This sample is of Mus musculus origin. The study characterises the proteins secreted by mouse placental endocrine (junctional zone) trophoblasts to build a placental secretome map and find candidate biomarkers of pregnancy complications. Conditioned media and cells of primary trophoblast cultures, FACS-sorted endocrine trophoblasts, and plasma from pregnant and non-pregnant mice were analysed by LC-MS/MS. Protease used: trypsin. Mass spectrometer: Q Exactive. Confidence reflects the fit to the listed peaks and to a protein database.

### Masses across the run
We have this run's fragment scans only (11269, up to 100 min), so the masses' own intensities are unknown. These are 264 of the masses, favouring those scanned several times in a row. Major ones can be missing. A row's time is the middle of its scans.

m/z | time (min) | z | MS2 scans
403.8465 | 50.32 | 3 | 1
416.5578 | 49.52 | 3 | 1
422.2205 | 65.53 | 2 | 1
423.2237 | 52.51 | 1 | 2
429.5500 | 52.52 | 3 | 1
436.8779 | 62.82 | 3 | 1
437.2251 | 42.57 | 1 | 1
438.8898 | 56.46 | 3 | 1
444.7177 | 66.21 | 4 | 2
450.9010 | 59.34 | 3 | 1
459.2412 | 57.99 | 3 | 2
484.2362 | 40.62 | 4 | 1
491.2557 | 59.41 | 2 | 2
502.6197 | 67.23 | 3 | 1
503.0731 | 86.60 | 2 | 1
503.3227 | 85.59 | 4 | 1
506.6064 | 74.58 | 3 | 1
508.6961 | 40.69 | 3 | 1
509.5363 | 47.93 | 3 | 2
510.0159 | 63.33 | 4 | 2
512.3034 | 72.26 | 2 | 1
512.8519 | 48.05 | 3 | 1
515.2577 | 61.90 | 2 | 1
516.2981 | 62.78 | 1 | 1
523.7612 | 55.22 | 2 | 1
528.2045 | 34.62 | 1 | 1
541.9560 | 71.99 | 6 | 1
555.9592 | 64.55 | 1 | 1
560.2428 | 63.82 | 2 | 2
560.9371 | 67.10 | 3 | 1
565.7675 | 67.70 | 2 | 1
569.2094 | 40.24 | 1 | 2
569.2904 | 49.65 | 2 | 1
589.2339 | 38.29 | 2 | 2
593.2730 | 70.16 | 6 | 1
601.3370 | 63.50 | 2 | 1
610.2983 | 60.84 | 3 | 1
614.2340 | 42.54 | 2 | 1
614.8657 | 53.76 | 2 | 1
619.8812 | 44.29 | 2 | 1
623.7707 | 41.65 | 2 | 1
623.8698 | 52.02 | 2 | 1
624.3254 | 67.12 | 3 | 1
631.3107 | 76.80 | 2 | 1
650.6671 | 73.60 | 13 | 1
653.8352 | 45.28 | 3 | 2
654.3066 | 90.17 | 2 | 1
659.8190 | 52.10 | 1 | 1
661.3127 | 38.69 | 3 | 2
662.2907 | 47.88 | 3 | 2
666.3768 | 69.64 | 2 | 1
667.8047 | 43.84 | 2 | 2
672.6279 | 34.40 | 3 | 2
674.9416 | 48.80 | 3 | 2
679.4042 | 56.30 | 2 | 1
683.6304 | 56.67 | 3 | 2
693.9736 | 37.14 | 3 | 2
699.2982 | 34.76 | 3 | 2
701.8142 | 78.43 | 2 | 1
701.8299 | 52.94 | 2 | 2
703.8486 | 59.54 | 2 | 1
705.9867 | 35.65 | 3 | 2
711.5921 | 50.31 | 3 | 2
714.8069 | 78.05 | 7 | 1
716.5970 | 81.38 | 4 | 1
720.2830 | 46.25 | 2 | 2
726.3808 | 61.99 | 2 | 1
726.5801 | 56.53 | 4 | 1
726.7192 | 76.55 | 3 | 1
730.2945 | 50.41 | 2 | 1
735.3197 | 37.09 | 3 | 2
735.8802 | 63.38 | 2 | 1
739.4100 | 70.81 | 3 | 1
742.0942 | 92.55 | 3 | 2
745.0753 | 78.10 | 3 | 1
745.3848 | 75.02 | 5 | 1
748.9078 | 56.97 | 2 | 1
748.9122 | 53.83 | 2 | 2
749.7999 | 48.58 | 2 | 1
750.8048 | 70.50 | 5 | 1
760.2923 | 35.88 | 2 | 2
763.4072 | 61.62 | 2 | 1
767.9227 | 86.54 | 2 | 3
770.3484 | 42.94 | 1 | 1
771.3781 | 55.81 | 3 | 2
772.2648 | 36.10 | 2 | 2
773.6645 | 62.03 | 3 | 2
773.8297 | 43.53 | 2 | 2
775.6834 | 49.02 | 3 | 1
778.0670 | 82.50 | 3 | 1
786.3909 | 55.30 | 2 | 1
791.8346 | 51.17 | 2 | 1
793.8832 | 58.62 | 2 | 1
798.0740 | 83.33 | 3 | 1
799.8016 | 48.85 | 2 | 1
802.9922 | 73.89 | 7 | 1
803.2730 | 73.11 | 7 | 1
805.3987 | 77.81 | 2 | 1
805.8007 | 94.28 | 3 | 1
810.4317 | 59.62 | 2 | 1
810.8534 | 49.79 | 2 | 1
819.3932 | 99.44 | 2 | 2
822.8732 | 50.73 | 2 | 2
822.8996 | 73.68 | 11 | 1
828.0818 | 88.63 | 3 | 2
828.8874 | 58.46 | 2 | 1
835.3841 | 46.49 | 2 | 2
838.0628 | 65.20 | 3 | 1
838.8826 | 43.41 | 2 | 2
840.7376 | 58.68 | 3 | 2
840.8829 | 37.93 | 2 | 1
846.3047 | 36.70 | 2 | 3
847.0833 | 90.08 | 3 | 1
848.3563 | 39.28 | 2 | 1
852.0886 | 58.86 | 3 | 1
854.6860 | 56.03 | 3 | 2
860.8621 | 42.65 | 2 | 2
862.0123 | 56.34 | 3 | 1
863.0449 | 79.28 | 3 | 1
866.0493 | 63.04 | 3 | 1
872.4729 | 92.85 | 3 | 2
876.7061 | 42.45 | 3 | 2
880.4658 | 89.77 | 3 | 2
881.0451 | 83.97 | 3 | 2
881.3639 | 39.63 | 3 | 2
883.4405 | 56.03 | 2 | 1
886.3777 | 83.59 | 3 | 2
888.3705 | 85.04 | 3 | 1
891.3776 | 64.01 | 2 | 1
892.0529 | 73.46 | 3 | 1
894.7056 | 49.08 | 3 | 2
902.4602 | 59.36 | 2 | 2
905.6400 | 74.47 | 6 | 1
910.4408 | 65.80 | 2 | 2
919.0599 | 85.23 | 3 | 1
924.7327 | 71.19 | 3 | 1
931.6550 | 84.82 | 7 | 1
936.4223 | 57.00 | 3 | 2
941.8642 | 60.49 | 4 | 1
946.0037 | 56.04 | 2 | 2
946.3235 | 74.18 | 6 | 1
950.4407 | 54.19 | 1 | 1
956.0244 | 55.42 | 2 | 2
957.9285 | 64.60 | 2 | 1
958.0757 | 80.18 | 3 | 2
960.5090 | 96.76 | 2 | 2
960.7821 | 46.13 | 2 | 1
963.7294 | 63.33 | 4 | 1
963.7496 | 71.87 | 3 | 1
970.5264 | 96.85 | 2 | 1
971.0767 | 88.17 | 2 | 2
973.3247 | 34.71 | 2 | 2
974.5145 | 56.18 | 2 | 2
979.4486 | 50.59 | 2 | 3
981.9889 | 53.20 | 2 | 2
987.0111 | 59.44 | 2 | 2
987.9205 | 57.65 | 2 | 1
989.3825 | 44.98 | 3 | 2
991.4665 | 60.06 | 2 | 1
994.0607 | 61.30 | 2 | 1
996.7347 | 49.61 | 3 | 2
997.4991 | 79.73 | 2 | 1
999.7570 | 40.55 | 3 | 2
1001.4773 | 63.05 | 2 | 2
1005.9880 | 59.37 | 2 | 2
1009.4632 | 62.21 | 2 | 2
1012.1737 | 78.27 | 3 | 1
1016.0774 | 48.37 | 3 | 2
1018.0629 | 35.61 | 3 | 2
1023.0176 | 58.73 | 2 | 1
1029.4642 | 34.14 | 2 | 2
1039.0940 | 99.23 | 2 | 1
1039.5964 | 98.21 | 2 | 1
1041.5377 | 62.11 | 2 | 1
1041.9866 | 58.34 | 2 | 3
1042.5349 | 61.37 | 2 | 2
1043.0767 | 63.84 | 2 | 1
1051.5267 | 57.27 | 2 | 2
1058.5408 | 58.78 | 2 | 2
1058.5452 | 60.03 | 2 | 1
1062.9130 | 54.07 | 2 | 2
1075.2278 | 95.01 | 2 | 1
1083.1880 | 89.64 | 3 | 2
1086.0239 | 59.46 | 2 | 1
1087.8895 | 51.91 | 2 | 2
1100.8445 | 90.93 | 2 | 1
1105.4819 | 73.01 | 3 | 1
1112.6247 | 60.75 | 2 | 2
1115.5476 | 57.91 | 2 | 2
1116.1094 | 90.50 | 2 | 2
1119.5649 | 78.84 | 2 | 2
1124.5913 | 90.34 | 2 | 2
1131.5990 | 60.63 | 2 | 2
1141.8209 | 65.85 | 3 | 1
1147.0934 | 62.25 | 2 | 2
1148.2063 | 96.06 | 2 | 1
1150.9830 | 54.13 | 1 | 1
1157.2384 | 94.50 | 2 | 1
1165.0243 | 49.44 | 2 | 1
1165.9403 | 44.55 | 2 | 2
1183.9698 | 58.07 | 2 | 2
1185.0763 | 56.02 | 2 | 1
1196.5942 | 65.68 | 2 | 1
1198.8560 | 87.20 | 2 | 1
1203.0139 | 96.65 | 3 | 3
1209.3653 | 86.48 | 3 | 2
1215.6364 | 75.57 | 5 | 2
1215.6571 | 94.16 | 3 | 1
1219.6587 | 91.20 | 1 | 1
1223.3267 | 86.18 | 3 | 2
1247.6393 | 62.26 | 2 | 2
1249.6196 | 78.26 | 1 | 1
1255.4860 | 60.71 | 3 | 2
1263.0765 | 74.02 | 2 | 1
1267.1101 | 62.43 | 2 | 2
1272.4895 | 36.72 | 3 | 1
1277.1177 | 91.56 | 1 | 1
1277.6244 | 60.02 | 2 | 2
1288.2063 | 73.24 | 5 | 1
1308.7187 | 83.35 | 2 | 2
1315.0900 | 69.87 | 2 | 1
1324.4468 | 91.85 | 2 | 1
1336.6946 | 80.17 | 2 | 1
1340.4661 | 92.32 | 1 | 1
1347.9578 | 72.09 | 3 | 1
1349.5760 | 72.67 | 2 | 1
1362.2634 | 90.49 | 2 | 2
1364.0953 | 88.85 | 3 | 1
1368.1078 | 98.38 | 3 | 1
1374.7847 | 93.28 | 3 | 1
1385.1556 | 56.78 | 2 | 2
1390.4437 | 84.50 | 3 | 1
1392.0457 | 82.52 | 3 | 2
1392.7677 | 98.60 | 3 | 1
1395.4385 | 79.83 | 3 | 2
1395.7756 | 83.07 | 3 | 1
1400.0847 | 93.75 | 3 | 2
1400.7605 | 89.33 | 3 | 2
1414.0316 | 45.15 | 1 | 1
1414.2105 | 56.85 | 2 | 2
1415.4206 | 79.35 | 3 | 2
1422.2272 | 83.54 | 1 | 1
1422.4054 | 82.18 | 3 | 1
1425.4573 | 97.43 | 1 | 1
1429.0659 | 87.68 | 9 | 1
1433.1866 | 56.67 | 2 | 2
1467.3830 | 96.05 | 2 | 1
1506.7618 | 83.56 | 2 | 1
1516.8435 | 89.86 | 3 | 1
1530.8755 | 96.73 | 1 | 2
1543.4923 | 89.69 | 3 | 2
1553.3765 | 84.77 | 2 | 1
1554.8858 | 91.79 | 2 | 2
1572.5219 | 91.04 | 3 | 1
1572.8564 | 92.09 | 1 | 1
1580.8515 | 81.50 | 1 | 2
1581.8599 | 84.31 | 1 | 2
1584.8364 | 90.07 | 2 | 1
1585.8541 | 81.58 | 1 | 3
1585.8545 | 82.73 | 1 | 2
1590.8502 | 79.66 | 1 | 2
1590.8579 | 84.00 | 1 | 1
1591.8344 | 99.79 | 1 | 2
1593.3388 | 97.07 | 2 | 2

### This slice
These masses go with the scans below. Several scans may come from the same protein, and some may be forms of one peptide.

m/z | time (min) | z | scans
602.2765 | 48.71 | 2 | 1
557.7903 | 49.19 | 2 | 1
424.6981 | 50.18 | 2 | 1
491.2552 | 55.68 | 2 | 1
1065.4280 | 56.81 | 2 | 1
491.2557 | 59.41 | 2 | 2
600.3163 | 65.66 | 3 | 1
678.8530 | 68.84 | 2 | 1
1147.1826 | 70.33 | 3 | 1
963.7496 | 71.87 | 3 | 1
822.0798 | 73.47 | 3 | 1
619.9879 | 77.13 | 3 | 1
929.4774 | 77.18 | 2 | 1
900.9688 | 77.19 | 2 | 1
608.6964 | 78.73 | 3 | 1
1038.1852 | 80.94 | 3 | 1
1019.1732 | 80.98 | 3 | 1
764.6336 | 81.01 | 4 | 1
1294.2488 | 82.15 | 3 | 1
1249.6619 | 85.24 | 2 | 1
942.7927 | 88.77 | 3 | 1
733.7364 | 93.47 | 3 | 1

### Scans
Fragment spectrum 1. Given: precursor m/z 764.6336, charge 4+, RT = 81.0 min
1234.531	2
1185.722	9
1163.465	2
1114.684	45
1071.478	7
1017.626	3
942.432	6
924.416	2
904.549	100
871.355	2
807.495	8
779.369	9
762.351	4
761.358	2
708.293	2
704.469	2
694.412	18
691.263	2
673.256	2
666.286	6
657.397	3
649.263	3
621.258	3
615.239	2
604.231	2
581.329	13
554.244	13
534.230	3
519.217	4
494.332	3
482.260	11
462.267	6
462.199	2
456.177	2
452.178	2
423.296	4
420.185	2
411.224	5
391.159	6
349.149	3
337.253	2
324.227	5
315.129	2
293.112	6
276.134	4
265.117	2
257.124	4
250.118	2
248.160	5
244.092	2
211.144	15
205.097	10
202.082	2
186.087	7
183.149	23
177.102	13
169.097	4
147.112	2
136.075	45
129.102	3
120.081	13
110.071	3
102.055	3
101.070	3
Top hit: GFADQFLYEYSSNYGQAPLPLLVAYTK, probability 99%
Peaks accounted for:
y8+ 904.55
y10+ 1114.68
imm. Y 136.08
internal-PL-CO 183.15
y6+ 694.41
internal-PL 211.14
a2+ 177.10
imm. F 120.08
y5+ 581.33
y4+ 482.26
b2+ 205.10
y11+ 1185.72
b7+ 779.37
y7+ 807.50
b9+ 1071.48
internal-GQ 186.09
b8+ 942.43
b6+ 666.29
internal-YE 293.11
b4+ 391.16
y3+ 411.22
internal-LPL 324.23
y2+ 248.16
b3+ 276.13
internal-PLLV 423.30
b5+ 519.22
internal-GQA 257.12
internal-AP 169.10
b7-NH3+ 762.35
imm. Q 101.07
y12++ 657.40
internal-PLLVA 494.33
internal-YGQ 349.15
y1-H2O+ 129.10
y9+ 1017.63
imm. E 102.06
b6-NH3+ 649.26
y1+ 147.11
b7-H2O+ 761.36
internal-DQ 244.09
b8-H2O+ 924.42
internal-ADQ 315.13
internal-YGQA 420.19
internal-FADQ 462.20
internal-SN 202.08
internal-YT 265.12
b10+ 1234.53
internal-YSSN 452.18
internal-YEY 456.18

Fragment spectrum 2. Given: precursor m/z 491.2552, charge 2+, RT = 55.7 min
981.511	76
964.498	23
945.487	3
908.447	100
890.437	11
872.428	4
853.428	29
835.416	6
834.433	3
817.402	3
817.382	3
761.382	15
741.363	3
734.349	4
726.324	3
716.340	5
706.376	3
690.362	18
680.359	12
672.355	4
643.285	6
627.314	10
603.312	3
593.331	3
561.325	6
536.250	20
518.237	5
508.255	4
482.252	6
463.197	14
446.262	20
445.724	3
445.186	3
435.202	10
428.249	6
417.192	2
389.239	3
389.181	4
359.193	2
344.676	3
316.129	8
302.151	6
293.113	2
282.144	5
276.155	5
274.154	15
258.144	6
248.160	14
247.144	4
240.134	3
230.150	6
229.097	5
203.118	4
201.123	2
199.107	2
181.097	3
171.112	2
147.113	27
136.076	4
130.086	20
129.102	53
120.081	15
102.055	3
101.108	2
Top hit: KMGFEIEK, probability 20% or AMVSE(cam)FLK, probability 5%
The fragments do not clearly separate these candidates.
Peaks accounted for, taking the likeliest candidate:
precursor+ 981.51
y1-H2O+ 129.10
y1+ 147.11
y1-NH3+ 130.09
imm. F 120.08
precursor-H2O++ 482.25
y2-H2O+ 258.14
y2+ 276.16
y3+ 389.24
imm. E 102.06
b6-H2O++ 344.68
a1+ 101.11

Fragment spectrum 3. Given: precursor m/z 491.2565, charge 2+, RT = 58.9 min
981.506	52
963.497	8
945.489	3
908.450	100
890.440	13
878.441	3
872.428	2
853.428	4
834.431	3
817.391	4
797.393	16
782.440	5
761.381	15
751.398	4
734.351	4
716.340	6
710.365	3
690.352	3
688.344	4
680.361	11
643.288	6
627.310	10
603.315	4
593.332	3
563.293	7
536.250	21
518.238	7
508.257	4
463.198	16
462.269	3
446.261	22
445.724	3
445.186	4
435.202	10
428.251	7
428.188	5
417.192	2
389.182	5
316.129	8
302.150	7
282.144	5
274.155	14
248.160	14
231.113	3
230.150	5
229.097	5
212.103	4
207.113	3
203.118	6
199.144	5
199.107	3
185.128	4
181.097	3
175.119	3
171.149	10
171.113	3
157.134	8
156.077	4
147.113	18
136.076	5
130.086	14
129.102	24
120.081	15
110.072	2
Top hit: AMVSE(cam)FLK, probability 30% or AIIFC(cam)ETK, probability 5%
The fragments do not clearly separate these candidates.
Peaks accounted for, taking the likeliest candidate:
precursor+ 981.51
y1-H2O+ 129.10
y1+ 147.11
imm. F 120.08
a3+ 274.16
y1-NH3+ 130.09
y5+ 680.36
b3+ 302.15
b4+ 389.18
b7-H2O+ 817.39
y4+ 593.33

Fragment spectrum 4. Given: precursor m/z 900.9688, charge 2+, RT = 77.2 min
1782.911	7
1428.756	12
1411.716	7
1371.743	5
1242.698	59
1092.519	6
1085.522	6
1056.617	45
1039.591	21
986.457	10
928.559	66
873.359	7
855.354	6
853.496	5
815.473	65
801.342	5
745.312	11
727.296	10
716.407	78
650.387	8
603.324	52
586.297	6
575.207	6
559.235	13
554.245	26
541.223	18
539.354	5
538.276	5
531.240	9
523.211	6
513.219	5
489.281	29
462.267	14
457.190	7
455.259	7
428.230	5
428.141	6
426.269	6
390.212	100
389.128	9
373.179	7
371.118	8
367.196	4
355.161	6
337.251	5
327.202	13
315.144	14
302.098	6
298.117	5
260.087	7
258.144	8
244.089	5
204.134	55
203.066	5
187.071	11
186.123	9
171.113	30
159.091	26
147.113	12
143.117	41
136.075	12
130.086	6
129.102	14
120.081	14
Top hit: GLSDGEWQLVLNVWGK, probability 99%
Peaks accounted for:
y3+ 390.21
y6+ 716.41
y8+ 928.56
y7+ 815.47
y10+ 1242.70
y2+ 204.13
y5+ 603.32
y9+ 1056.62
a2+ 143.12
b2+ 171.11
y4+ 489.28
imm. W 159.09
y9-NH3+ 1039.59
b6-H2O+ 541.22
y1-H2O+ 129.10
internal-WQ 315.14
b6+ 559.24
internal-VLN 327.20
y1+ 147.11
y12+ 1428.76
internal-GE 187.07
b7+ 745.31
b9+ 986.46
b7-H2O+ 727.30
y2-H2O+ 186.12
internal-SDGE 389.13
a6+ 531.24
b3+ 258.14
b13+ 1411.72
internal-SDG 260.09
y1-NH3+ 130.09
b8-H2O+ 855.35
b4-H2O+ 355.16
internal-DGE 302.10
y5-NH3+ 586.30
internal-VLNV 426.27
b10+ 1085.52
y11+ 1371.74
internal-SD 203.07
internal-WQL 428.23

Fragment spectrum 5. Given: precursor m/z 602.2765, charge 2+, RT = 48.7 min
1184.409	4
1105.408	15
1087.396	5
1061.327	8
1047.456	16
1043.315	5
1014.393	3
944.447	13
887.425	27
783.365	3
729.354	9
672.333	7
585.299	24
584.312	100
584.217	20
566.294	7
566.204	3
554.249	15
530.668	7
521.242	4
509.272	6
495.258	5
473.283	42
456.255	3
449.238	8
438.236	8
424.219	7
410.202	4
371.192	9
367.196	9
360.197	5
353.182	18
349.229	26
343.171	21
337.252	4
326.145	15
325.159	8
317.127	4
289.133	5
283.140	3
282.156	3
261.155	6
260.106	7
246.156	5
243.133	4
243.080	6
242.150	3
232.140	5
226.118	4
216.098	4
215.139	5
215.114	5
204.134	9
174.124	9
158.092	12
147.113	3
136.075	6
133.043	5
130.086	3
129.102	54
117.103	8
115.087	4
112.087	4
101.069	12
Top hit: (cam)-VC(cam)SQYAAYGK, probability 90%
Peaks accounted for:
a1+ 129.10
y8+ 887.43
y9+ 1047.46
y3+ 367.20
y2+ 204.13
y4+ 438.24
y6+ 672.33
y5+ 509.27
imm. Y 136.08
imm. C(cam) 133.04
a2+ 289.13
b2+ 317.13
y1+ 147.11
y7-NH3+ 783.37
y1-NH3+ 130.09

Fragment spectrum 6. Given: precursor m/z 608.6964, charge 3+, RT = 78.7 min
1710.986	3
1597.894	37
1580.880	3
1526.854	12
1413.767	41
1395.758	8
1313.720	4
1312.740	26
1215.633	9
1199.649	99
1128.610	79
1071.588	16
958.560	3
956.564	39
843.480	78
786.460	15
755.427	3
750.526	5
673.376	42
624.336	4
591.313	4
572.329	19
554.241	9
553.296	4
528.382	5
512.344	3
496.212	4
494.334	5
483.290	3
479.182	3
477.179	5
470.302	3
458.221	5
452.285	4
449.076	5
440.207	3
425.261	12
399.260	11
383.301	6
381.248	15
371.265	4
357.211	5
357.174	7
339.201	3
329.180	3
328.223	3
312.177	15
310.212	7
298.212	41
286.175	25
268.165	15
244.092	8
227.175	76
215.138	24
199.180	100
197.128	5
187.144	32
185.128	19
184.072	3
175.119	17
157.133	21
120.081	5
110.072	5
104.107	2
Top hit: LLAITLAGDLGLTFLHR, probability 95%
Peaks accounted for:
a2+ 199.18
y11+ 1199.65
y10+ 1128.61
y7+ 843.48
b2+ 227.18
y5+ 673.38
b3+ 298.21
y8+ 956.56
y15+ 1597.89
internal-IT-CO 187.14
y12+ 1312.74
internal-AIT 286.18
internal-IT 215.14
internal-LA-CO 157.13
y4+ 572.33
internal-LA 185.13
y1+ 175.12
y9+ 1071.59
y2+ 312.18
y6+ 786.46
internal-AIT-H2O 268.17
y14+ 1526.85
y3+ 425.26
internal-LAIT 399.26
internal-AGD 244.09
internal-ITL-H2O 310.21
internal-LAGD 357.17
imm. F 120.08
internal-IT-H2O 197.13
b5-H2O+ 494.33
imm. H 110.07
y16+ 1710.99
y15-NH3+ 1580.88
b5+ 512.34
y14-NH3++ 755.43
internal-ITL 328.22

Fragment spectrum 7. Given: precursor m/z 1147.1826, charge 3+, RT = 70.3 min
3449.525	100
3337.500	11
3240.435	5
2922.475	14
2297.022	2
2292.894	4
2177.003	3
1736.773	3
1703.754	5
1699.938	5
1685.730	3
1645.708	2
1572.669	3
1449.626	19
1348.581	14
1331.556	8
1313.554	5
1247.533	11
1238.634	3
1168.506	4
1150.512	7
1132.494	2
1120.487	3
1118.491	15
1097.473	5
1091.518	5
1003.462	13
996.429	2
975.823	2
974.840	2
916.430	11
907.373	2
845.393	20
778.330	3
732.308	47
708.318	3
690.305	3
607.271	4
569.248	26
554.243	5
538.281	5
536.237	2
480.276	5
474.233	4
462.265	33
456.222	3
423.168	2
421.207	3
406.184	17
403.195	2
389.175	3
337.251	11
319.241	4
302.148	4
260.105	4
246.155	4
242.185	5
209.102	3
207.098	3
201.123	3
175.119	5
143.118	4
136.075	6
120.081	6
Top hit: ATFTADTSSNTAYMQLSSLTTEDSAIYYC(cam)AR, probability 99%
Peaks accounted for:
y5+ 732.31
y4+ 569.25
y6+ 845.39
y12+ 1449.63
y3+ 406.18
y9+ 1118.49
y11+ 1348.58
y8+ 1003.46
y7+ 916.43
y10+ 1247.53
imm. Y 136.08
imm. F 120.08
b13-H2O+ 1313.55
b16+ 1703.75
b11+ 1097.47
y1+ 175.12
y2+ 246.16
internal-MQ 260.11
b5-H2O+ 474.23
b6+ 607.27
b12+ 1168.51
b3-H2O+ 302.15
y15+ 1736.77
b4+ 421.21
b7+ 708.32
b15-H2O+ 1572.67
internal-LS 201.12
b7-H2O+ 690.31
b16-H2O+ 1685.73
b4-H2O+ 403.20
b10+ 996.43
internal-YMQ 423.17

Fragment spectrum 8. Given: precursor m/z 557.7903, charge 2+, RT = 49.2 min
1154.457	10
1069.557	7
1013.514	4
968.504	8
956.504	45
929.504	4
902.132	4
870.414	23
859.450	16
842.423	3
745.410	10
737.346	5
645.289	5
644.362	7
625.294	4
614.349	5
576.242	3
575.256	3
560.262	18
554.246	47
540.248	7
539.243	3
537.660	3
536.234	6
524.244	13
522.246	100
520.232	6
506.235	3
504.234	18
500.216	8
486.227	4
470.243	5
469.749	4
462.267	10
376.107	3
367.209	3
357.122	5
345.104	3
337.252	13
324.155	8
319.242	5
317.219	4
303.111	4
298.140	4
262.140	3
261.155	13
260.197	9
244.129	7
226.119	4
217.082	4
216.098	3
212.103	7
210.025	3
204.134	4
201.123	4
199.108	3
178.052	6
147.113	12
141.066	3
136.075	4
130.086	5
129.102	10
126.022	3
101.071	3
Top hit: (cam)-TPNTSPAELK, probability 75%
Peaks accounted for:
y9+ 956.50
y8+ 859.45
y1+ 147.11
y1-H2O+ 129.10
y7+ 745.41
y2+ 260.20
y6+ 644.36
y9-NH3++ 470.24
y1-NH3+ 130.09
internal-PAE 298.14
y9-H2O++ 469.75
y8-NH3+ 842.42

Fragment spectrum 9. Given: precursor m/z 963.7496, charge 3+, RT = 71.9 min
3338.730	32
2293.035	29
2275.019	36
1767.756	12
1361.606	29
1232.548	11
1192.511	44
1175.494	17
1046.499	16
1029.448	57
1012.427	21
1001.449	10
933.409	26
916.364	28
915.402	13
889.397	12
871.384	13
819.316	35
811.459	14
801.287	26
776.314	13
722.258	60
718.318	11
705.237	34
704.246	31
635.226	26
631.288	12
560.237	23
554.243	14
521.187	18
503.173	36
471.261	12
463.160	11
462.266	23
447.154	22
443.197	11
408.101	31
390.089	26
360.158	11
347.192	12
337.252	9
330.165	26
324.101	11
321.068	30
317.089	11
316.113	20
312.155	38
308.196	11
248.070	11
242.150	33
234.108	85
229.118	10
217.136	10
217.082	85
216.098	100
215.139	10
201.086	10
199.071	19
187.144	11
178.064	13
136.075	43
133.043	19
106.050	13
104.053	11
Top hit: C(cam)C(cam)SINSPPLYC(cam)SSQIDAEMIDTLQS, probability 99%
Peaks accounted for:
y2-H2O+ 216.10
y2+ 234.11
y2-NH3+ 217.08
b6+ 722.26
b9+ 1029.45
b10+ 1192.51
imm. Y 136.08
b4-H2O+ 503.17
b7+ 819.32
b6-NH3+ 705.24
internal-QI 242.15
b3+ 408.10
b6-H2O+ 704.25
b2+ 321.07
b8+ 916.36
y3-NH3+ 330.17
b5+ 635.23
b3-H2O+ 390.09
internal-DAEM 447.15
b9-NH3+ 1012.43
internal-DAE 316.11
a1+ 133.04
b4+ 521.19
b10-NH3+ 1175.49
y1+ 106.05
internal-PPLY 471.26
b15+ 1767.76
internal-PPLYC(cam) 631.29
y3+ 347.19
internal-PPL 308.20
internal-PPLYC(cam)S 718.32
internal-TL-CO 187.14
internal-MID 360.16
internal-YC(cam) 324.10
imm. M 104.05
internal-C(cam)SSQ 463.16
internal-C(cam)S 248.07
internal-AE 201.09
a9+ 1001.45
internal-TL 215.14
internal-ID 229.12

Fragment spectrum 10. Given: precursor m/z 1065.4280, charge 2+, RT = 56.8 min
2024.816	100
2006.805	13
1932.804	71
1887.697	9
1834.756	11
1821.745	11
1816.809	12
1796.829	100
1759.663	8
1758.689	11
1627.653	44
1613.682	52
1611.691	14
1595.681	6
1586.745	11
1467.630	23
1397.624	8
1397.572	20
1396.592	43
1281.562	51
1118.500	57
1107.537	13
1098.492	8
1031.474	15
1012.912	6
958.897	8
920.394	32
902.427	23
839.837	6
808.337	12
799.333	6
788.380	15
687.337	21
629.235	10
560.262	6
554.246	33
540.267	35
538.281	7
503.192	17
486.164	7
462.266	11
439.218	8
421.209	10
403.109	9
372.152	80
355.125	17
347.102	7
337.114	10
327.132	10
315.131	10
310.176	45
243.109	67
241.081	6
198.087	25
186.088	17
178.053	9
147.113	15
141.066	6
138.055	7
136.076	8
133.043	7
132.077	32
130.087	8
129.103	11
Top hit: (cam)-GQEMC(cam)ADYSENTFTEYK, probability 60% or GQE(cam)MC(cam)ADYSENTFTEYK, probability 5%
The fragments leave the site open.
Peaks accounted for, taking the likeliest candidate:
b3+ 372.15
b2+ 243.11
y9+ 1118.50
y10+ 1281.56
y2+ 310.18
y13+ 1627.65
y11+ 1396.59
y4+ 540.27
y7+ 902.43
y12+ 1467.63
y5+ 687.34
b4+ 503.19
b3-NH3+ 355.13
y6+ 788.38
y8+ 1031.47
y1+ 147.11
y1-H2O+ 129.10
y14+ 1758.69
y3-H2O+ 421.21
y1-NH3+ 130.09
imm. Y 136.08
y3+ 439.22
b4-NH3+ 486.16
internal-C(cam)AD 347.10
imm. C(cam) 133.04

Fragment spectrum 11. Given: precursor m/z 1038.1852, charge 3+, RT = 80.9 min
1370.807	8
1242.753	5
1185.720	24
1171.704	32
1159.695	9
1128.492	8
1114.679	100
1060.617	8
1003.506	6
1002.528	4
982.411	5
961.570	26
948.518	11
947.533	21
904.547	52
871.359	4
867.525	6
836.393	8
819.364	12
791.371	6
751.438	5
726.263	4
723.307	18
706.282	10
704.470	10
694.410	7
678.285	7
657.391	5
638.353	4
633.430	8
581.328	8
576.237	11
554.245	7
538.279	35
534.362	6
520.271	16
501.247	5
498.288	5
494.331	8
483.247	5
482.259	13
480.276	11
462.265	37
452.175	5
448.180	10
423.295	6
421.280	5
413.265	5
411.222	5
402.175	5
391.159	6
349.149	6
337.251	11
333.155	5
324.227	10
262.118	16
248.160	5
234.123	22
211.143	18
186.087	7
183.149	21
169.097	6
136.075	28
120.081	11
Compared with scan 1, this peptide measures about 57.03 Da heavier. Shared peaks include that scan's y3+, y4+, y5+, y6+, y8+, y10+, y11+ and y12++. Moved by the same mass: scan 1's b2+ to 262.12, b3+ to 333.16, b4+ to 448.18, b5+ to 576.24, b6+ to 723.31.
Top hit: (cam)-GFADQFLYEYSSNYGQAPLPLLVAYTK, probability 65%
Peaks accounted for:
y10+ 1114.68
y8+ 904.55
imm. Y 136.08
y11+ 1185.72
a2+ 234.12
internal-PL-CO 183.15
b6+ 723.31
internal-PL 211.14
b2+ 262.12
y4+ 482.26
b7-NH3+ 819.36
imm. F 120.08
b5+ 576.24
b6-NH3+ 706.28
internal-LPL 324.23
b4+ 448.18
y13+ 1370.81
b7+ 836.39
b9+ 1128.49
internal-PLPLLV 633.43
y5+ 581.33
internal-PLLVA 494.33
y6+ 694.41
internal-GQ 186.09
internal-PLPLL 534.36
internal-YGQ 349.15
internal-PLLV 423.30
internal-AP 169.10
internal-DQF 391.16
b3+ 333.16
y12++ 657.39
y2+ 248.16
internal-PLPL 421.28
internal-YSSN 452.18
y3+ 411.22

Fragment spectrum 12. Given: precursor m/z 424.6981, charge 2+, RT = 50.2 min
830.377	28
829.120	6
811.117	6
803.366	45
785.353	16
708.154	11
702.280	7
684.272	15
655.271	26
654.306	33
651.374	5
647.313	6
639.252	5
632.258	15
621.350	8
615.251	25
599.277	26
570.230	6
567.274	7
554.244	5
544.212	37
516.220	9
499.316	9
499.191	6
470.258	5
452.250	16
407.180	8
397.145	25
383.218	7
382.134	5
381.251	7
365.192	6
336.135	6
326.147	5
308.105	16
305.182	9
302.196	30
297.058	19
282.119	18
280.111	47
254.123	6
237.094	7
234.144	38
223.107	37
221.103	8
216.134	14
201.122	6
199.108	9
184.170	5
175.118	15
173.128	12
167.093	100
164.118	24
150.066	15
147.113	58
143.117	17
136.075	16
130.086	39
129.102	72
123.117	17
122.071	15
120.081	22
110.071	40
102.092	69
Top hit: H(cam)SDFASK, probability 55% or (cam)-HSDFASK, probability 35%
The fragments leave the site open.
Peaks accounted for, taking the likeliest candidate:
a1+ 167.09
y1-H2O+ 129.10
y1+ 147.11
imm. H 110.07
y1-NH3+ 130.09
y2+ 234.14
b4+ 544.21
y6+ 654.31
b5+ 615.25
b3+ 397.15
imm. F 120.08
b2+ 282.12
y4+ 452.25
b6-H2O+ 684.27
y2-H2O+ 216.13
a4+ 516.22
y3+ 305.18
y5+ 567.27
b6+ 702.28
a2+ 254.12

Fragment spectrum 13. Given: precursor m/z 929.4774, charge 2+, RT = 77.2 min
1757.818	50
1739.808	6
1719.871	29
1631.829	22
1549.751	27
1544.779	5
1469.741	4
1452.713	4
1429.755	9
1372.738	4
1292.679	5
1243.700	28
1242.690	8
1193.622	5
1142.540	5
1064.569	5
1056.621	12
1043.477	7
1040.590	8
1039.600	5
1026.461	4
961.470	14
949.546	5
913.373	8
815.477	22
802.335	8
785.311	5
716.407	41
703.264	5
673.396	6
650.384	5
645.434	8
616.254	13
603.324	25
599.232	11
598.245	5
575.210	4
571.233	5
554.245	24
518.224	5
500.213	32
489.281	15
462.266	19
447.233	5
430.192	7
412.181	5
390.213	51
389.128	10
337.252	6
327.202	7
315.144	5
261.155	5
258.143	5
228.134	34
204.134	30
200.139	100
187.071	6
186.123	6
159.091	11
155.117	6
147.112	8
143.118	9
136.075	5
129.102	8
Top hit: (cam)-GLSDGEWQLVLNVWGK, probability 40% or GLSD(cam)GEWQLVLNVWGK, probability 15%
The fragments leave the site open.
Peaks accounted for, taking the likeliest candidate:
a2+ 200.14
y3+ 390.21
y6+ 716.41
b2+ 228.13
y2+ 204.13
y5+ 603.32
y7+ 815.48
y4+ 489.28
b6+ 616.25
y9+ 1056.62
imm. W 159.09
internal-SDGE 389.13
y1-H2O+ 129.10
y10+ 1242.69
y1+ 147.11
b7+ 802.34
b8-NH3+ 913.37
internal-VLN 327.20
b4+ 430.19
b9+ 1043.48
internal-GE 187.07
y2-H2O+ 186.12
internal-WQ 315.14
b4-H2O+ 412.18
y9-NH3+ 1039.60
b10+ 1142.54
b6-H2O+ 598.25

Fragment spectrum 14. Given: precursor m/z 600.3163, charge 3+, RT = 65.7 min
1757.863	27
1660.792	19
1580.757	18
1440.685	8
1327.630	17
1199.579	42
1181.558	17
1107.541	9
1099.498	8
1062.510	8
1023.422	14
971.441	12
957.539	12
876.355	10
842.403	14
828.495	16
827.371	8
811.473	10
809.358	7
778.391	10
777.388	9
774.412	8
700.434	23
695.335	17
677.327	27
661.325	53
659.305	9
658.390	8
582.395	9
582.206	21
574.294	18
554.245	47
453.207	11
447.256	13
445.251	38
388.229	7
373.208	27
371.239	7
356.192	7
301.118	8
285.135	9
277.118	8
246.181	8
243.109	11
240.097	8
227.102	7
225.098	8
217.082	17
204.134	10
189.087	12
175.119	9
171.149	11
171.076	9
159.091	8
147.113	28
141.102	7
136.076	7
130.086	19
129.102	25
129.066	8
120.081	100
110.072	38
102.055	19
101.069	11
Top hit: (cam)-KFSSSTFEQVNQLVK, probability 25% or K(cam)FSSSTFEQVNQLVK, probability 15%
The fragments leave the site open.
Peaks accounted for, taking the likeliest candidate:
imm. F 120.08
y1+ 147.11
b6-H2O+ 677.33
y1-H2O+ 129.10
y6+ 700.43
imm. E 102.06
y1-NH3+ 130.09
b6+ 695.34
b10-NH3+ 1181.56
y7+ 828.50
b7+ 842.40
b8+ 971.44
y8+ 957.54
y7-NH3+ 811.47
b13++ 777.39
y2+ 246.18
b9+ 1099.50
b12+ 1440.69
internal-NQL 356.19

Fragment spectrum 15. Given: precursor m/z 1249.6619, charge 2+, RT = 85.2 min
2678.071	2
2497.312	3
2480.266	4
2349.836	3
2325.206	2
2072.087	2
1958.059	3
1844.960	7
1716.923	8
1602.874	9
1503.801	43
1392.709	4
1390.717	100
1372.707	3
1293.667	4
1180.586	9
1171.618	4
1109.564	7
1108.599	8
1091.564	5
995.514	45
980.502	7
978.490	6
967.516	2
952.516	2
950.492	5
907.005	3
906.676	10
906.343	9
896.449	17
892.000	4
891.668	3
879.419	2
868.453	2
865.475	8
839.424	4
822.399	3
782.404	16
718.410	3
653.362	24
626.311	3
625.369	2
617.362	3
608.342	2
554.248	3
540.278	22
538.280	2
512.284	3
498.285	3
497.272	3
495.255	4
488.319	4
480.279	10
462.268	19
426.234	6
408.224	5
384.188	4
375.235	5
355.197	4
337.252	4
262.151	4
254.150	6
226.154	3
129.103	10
Top hit: (cam)-VPTANLENVLPLAEDFTEILSR, probability 90%
Peaks accounted for:
y12+ 1390.72
b9+ 995.51
y13+ 1503.80
b6+ 653.36
b5+ 540.28
b8+ 896.45
b7+ 782.40
a1+ 129.10
y14+ 1602.87
y10+ 1180.59
b10+ 1108.60
y7+ 865.48
y15+ 1716.92
y8+ 980.50
b4+ 426.23
b9-NH3+ 978.49
b2+ 254.15
b4-H2O+ 408.22
y3+ 375.24
b10-NH3+ 1091.56
b3+ 355.20
internal-PTAN 384.19
y4+ 488.32
y11+ 1293.67
y2+ 262.15
y21++ 1171.62
y12-H2O+ 1372.71
internal-PTANL 497.27
a5+ 512.28
internal-PTANLE 626.31
y6+ 718.41
a2+ 226.15
y5+ 617.36
y21-NH3+ 2325.21
a6+ 625.37
a9+ 967.52
a8+ 868.45
b8-NH3+ 879.42

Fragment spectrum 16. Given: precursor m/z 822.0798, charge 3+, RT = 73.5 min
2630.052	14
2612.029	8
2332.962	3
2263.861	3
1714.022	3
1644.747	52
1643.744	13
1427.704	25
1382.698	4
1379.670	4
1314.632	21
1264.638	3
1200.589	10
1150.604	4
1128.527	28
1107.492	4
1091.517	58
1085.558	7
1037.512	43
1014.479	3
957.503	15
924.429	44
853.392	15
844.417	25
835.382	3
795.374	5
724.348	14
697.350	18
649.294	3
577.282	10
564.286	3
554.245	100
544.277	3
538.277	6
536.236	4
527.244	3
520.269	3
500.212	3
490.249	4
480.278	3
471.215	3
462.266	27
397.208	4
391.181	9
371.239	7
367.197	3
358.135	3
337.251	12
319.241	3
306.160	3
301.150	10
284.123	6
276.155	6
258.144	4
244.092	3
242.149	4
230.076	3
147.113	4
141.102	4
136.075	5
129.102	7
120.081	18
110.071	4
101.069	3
Top hit: KD(cam)PEGLFLQDNIIAEFSVDEK, probability 45% or (cam)-KDPEGLFLQDNIIAEFSVDEK, probability 20% or K(cam)DPEGLFLQDNIIAEFSVDEK, probability 10%
The fragments leave the site open.
Peaks accounted for, taking the likeliest candidate:
y8+ 924.43
y9+ 1037.51
b7+ 844.42
b12+ 1427.70
b11+ 1314.63
b6+ 697.35
imm. F 120.08
y7+ 853.39
b8+ 957.50
y6+ 724.35
b2+ 301.15
y5+ 577.28
b10+ 1200.59
y3+ 391.18
y1-H2O+ 129.10
b9+ 1085.56
y2+ 276.16
b2-NH3+ 284.12
y4+ 490.25
y2-H2O+ 258.14
y1+ 147.11
y12+ 1379.67
internal-LQ 242.15
y10+ 1150.60
internal-PEGL 397.21
internal-QD 244.09
y7-H2O+ 835.38
b4+ 527.24
internal-DN 230.08
internal-QDN 358.14
internal-LQDN 471.22
internal-PEGLF 544.28
y11+ 1264.64

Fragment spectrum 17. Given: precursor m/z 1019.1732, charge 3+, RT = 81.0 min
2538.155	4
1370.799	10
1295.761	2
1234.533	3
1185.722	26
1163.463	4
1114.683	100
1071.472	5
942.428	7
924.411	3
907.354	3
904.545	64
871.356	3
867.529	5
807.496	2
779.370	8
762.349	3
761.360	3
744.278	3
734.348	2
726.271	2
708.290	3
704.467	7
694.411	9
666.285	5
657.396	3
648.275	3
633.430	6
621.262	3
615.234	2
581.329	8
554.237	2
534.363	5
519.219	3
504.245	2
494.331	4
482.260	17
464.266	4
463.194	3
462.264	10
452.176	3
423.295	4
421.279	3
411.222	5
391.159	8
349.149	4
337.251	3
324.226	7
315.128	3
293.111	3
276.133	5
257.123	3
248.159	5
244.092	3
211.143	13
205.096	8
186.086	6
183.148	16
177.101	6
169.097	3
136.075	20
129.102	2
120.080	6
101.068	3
The same neutral mass as scan 1, at another charge and at about the same time. The peaks in common include that scan's y4+, y5+, y6+, y7+, y8+, y10+, y11+ and y12++.
Top hit: GFADQFLYEYSSNYGQAPLPLLVAYTK, probability 99%
Peaks accounted for:
y10+ 1114.68
y8+ 904.55
y11+ 1185.72
imm. Y 136.08
y4+ 482.26
internal-PL-CO 183.15
internal-PL 211.14
y13+ 1370.80
y6+ 694.41
y5+ 581.33
b7+ 779.37
b4+ 391.16
b2+ 205.10
internal-LPL 324.23
b8+ 942.43
imm. F 120.08
a2+ 177.10
internal-PLPLLV 633.43
internal-GQ 186.09
y3+ 411.22
b6+ 666.29
y2+ 248.16
b9+ 1071.47
b3+ 276.13
internal-PLPLL 534.36
internal-PLLV 423.30
internal-YGQ 349.15
internal-PLLVA 494.33
b10+ 1234.53
internal-AP 169.10
internal-ADQ 315.13
internal-PLPL 421.28
internal-YE 293.11
y12++ 657.40
internal-YSSN 452.18
b6-H2O+ 648.28
internal-NYGQ 463.19
internal-DQ 244.09
b5+ 519.22
b7-NH3+ 762.35
internal-GQA 257.12
b7-H2O+ 761.36
y12-H2O+ 1295.76
y7+ 807.50
internal-DQFL 504.25
y1-H2O+ 129.10

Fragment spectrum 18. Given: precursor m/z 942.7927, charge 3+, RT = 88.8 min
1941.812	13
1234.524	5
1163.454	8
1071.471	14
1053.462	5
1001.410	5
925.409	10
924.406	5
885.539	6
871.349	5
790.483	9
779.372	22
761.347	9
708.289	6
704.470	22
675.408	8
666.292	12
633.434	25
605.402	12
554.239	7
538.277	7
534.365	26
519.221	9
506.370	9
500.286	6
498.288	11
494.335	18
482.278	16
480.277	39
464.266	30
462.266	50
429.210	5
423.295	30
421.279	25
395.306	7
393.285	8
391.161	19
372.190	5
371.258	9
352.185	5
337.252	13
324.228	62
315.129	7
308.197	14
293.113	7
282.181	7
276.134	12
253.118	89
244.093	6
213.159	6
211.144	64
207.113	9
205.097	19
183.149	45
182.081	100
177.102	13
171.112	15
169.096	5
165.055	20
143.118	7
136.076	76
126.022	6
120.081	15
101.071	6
Against scan 17, the neutral mass is about 229.14 Da lighter. Shared peaks include scan 17's b2+, b3+, b4+, b5+, b6+, b7+, b9+ and b10+. Moved by the same mass: that scan's y3+ to 182.08 (y1+ here), y4+ to 253.12 (y2+ here), y5+ to 352.19 (y3+ here), y8+ to 675.41 (y6+ here), y10+ to 885.54 (y8+ here).
Top hit: GFADQFLYEYSSNYGQAPLPLLVAY, probability 99%
Peaks accounted for:
y1+ 182.08
y2+ 253.12
imm. Y 136.08
internal-LPL 324.23
internal-PLLV 423.30
internal-PLPLL 534.37
internal-PLPL 421.28
internal-PLPLLV 633.43
b7+ 779.37
b2+ 205.10
b4+ 391.16
internal-PLLVA 494.34
imm. F 120.08
internal-PLP 308.20
b9+ 1071.47
b17+ 1941.81
a2+ 177.10
b6+ 666.29
b3+ 276.13
b8-NH3+ 925.41
b5+ 519.22
b7-H2O+ 761.35
y6+ 675.41
internal-APL 282.18
internal-ADQ 315.13
y8+ 885.54
imm. Q 101.07
b9-H2O+ 1053.46
b10+ 1234.52
y3+ 352.19

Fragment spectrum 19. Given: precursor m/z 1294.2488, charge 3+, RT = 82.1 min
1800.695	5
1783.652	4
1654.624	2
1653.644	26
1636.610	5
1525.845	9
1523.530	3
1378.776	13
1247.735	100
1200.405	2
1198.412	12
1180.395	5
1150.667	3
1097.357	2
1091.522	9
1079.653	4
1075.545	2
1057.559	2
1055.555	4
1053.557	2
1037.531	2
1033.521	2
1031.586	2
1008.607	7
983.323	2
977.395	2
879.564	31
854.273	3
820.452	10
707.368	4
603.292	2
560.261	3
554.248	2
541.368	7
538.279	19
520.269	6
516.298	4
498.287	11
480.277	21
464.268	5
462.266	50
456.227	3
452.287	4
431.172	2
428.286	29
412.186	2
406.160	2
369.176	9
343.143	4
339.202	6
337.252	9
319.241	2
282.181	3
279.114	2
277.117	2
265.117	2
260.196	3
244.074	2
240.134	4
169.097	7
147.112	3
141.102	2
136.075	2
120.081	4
Top hit: FEEC(cam)C(cam)QENTPMNIFMC(cam)TYFMPAAEPLQLPAIK, probability 99%
Peaks accounted for:
y12+ 1247.74
y8+ 879.56
y4+ 428.29
b13+ 1653.64
y13+ 1378.78
b9+ 1198.41
internal-PAAE 369.18
y14+ 1525.85
internal-PA 169.10
y9+ 1008.61
y5+ 541.37
internal-PLQ 339.20
b13-NH3+ 1636.61
b14+ 1800.70
b9-H2O+ 1180.40
internal-PAA 240.13
b14-NH3+ 1783.65
y10+ 1079.65
internal-PMN 343.14
internal-PLQL 452.29
imm. F 120.08
internal-PMNI 456.23
b6+ 854.27
internal-LPA 282.18
y1+ 147.11
y11+ 1150.67
b12-NH3+ 1523.53
y2+ 260.20
b7+ 983.32
internal-PA-CO 141.10
internal-PMNIF 603.29
b8+ 1097.36
internal-FM 279.11
imm. Y 136.08
b2+ 277.12
b3+ 406.16
internal-TY 265.12
internal-TYF 412.19

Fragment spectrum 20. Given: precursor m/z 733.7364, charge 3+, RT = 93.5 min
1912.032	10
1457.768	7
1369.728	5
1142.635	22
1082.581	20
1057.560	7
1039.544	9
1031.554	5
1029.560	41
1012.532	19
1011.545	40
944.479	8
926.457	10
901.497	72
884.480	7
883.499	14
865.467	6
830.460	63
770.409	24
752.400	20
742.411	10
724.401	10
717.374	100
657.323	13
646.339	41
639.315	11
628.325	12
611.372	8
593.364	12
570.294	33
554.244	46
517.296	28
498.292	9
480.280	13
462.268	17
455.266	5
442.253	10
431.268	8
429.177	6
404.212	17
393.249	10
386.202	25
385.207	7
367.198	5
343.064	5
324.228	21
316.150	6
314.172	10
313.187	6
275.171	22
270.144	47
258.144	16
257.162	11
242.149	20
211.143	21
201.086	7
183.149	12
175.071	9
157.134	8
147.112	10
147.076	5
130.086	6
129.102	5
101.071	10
Top hit: SSLPLLMDSIIQALAELEQK, probability 99%
Peaks accounted for:
y6+ 717.37
y8+ 901.50
y7+ 830.46
b3-H2O+ 270.14
y9+ 1029.56
y5+ 646.34
y9-H2O+ 1011.55
internal-PLLMD 570.29
y4+ 517.30
y3-H2O+ 386.20
y10+ 1142.64
y2+ 275.17
internal-LPL 324.23
internal-LP 211.14
internal-IQ 242.15
y9-NH3+ 1012.53
y3+ 404.21
y2-NH3+ 258.14
b5-H2O+ 480.28
internal-PLLMDS 657.32
internal-LP-CO 183.15
b6-H2O+ 593.36
y5-H2O+ 628.33
y2-H2O+ 257.16
y1+ 147.11
b7+ 742.41
internal-LAE 314.17
y17+ 1912.03
b9-H2O+ 926.46
imm. Q 101.07
b7-H2O+ 724.40
b5+ 498.29
b2+ 175.07
b10-H2O+ 1039.54
b9+ 944.48
b6+ 611.37
y13+ 1457.77
b10+ 1057.56
b4+ 385.21
y8-NH3+ 884.48
internal-AE 201.09
internal-IQA 313.19
internal-DSI 316.15
y1-NH3+ 130.09
a2+ 147.08
y1-H2O+ 129.10
b13+ 1369.73
b4-H2O+ 367.20
internal-PLLM 455.27

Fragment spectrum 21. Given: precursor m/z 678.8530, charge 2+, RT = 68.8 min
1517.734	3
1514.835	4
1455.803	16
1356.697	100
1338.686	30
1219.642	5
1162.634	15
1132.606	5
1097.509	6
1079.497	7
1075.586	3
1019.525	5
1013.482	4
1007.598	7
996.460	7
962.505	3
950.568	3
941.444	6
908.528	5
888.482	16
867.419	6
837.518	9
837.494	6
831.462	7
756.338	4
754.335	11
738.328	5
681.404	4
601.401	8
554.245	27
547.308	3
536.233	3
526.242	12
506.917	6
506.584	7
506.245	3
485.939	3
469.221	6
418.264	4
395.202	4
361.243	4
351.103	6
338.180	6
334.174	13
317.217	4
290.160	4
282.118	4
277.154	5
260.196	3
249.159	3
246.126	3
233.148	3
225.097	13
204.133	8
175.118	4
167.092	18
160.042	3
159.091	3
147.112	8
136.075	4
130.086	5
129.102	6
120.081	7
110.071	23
Top hit: KEYDAFIETIK, probability 80%
Peaks accounted for:
precursor+ 1356.70
b6+ 754.34
y1+ 147.11
b9-H2O+ 1079.50
imm. F 120.08
b8+ 996.46
y1-H2O+ 129.10
b7+ 867.42
b9+ 1097.51
y1-NH3+ 130.09
y3+ 361.24
imm. Y 136.08
y2+ 260.20
b4+ 536.23

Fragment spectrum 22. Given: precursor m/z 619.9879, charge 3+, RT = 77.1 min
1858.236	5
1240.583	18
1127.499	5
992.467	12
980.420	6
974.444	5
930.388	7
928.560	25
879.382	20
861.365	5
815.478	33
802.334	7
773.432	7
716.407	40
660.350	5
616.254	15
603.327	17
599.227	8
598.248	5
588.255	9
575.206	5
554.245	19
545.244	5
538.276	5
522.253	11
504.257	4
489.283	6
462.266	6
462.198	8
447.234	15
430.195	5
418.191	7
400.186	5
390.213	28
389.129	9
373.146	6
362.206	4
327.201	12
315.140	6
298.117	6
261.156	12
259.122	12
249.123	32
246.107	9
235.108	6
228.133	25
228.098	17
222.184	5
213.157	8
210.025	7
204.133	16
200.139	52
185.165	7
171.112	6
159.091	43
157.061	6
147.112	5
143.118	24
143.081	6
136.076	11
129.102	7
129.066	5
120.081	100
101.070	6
Against scan 4, the neutral mass is about 57.02 Da heavier. The peaks in common include that scan's y1+, y2+, y3+, y4+, y5+, y6+, y7+ and y8+. Shifted by that mass: that scan's b2+ to 228.13, b6+ to 616.25, b7+ to 802.33.
Top hit: (cam)-GLSDGEWQLVLNVWGK, probability 60% or GLSD(cam)GEWQLVLNVWGK, probability 5%
The fragments leave the site open.
Peaks accounted for, taking the likeliest candidate:
a2+ 200.14
imm. W 159.09
y6+ 716.41
y7+ 815.48
y3+ 390.21
b2+ 228.13
y8+ 928.56
y5+ 603.33
y2+ 204.13
b6+ 616.25
internal-VLN 327.20
internal-SDGE 389.13
b7+ 802.33
b8+ 930.39
y1-H2O+ 129.10
y4+ 489.28
imm. Q 101.07
y1+ 147.11
b4+ 430.20
b6-H2O+ 598.25

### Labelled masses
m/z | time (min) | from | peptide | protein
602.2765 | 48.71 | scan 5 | (cam)-VC(cam)SQYAAYGK | Gc
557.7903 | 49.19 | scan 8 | (cam)-TPNTSPAELK (uncertain) | Gc, if the peptide is right
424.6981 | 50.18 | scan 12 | H(cam)SDFASK (site uncertain) | Gc
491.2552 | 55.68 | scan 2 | KMGFEIEK (only a guess) | -
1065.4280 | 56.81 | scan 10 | (cam)-GQEMC(cam)ADYSENTFTEYK (uncertain) | Gc, if the peptide is right
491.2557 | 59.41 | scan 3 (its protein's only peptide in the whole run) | AMVSE(cam)FLK (only a guess) | Anxa1, if the peptide is right (rests on one peptide)
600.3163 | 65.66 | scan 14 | (cam)-KFSSSTFEQVNQLVK (only a guess) | Gc, if the peptide is right
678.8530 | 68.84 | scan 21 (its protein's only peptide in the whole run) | KEYDAFIETIK (uncertain) | Clhc1, if the peptide is right (rests on one peptide)
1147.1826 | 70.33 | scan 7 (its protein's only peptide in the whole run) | ATFTADTSSNTAYMQLSSLTTEDSAIYYC(cam)AR | Ighv1-9 (rests on one peptide)
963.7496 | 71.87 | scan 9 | C(cam)C(cam)SINSPPLYC(cam)SSQIDAEMIDTLQS | Gc
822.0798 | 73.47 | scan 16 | KD(cam)PEGLFLQDNIIAEFSVDEK (only a guess) | Rbp4, if the peptide is right
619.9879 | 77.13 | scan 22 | (cam)-GLSDGEWQLVLNVWGK (uncertain) | Mb, if the peptide is right
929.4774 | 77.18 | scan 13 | (cam)-GLSDGEWQLVLNVWGK (only a guess) | Mb, if the peptide is right
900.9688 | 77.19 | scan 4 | GLSDGEWQLVLNVWGK | Mb
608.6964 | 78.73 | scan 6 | LLAITLAGDLGLTFLHR | Pglyrp2
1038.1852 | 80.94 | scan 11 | (cam)-GFADQFLYEYSSNYGQAPLPLLVAYTK (uncertain) | Gc, if the peptide is right
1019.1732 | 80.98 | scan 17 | GFADQFLYEYSSNYGQAPLPLLVAYTK | Gc
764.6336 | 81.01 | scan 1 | GFADQFLYEYSSNYGQAPLPLLVAYTK | Gc
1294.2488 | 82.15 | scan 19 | FEEC(cam)C(cam)QENTPMNIFMC(cam)TYFMPAAEPLQLPAIK | Gc
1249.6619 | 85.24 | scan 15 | (cam)-VPTANLENVLPLAEDFTEILSR | Gc
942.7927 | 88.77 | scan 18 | GFADQFLYEYSSNYGQAPLPLLVAY | Gc
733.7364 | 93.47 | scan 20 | SSLPLLMDSIIQALAELEQK | Pglyrp2

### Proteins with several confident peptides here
- Scans 1, 5, 9, 12, 15, 17, 18 and 19: 7 peptides of Vitamin D-binding protein (Gc, P21614). These scans cover residues 154-180, 219-228, 243-264, 296-327 and 445-476 of its 476 residues. Scans 8, 10, 11 and 14 may belong here too.
- Scans 6 and 20: 2 peptides of N-acetylmuramoyl-L-alanine amidase (Pglyrp2, Q8VCS0). These scans cover residues 23-42 and 198-214 of its 530 residues.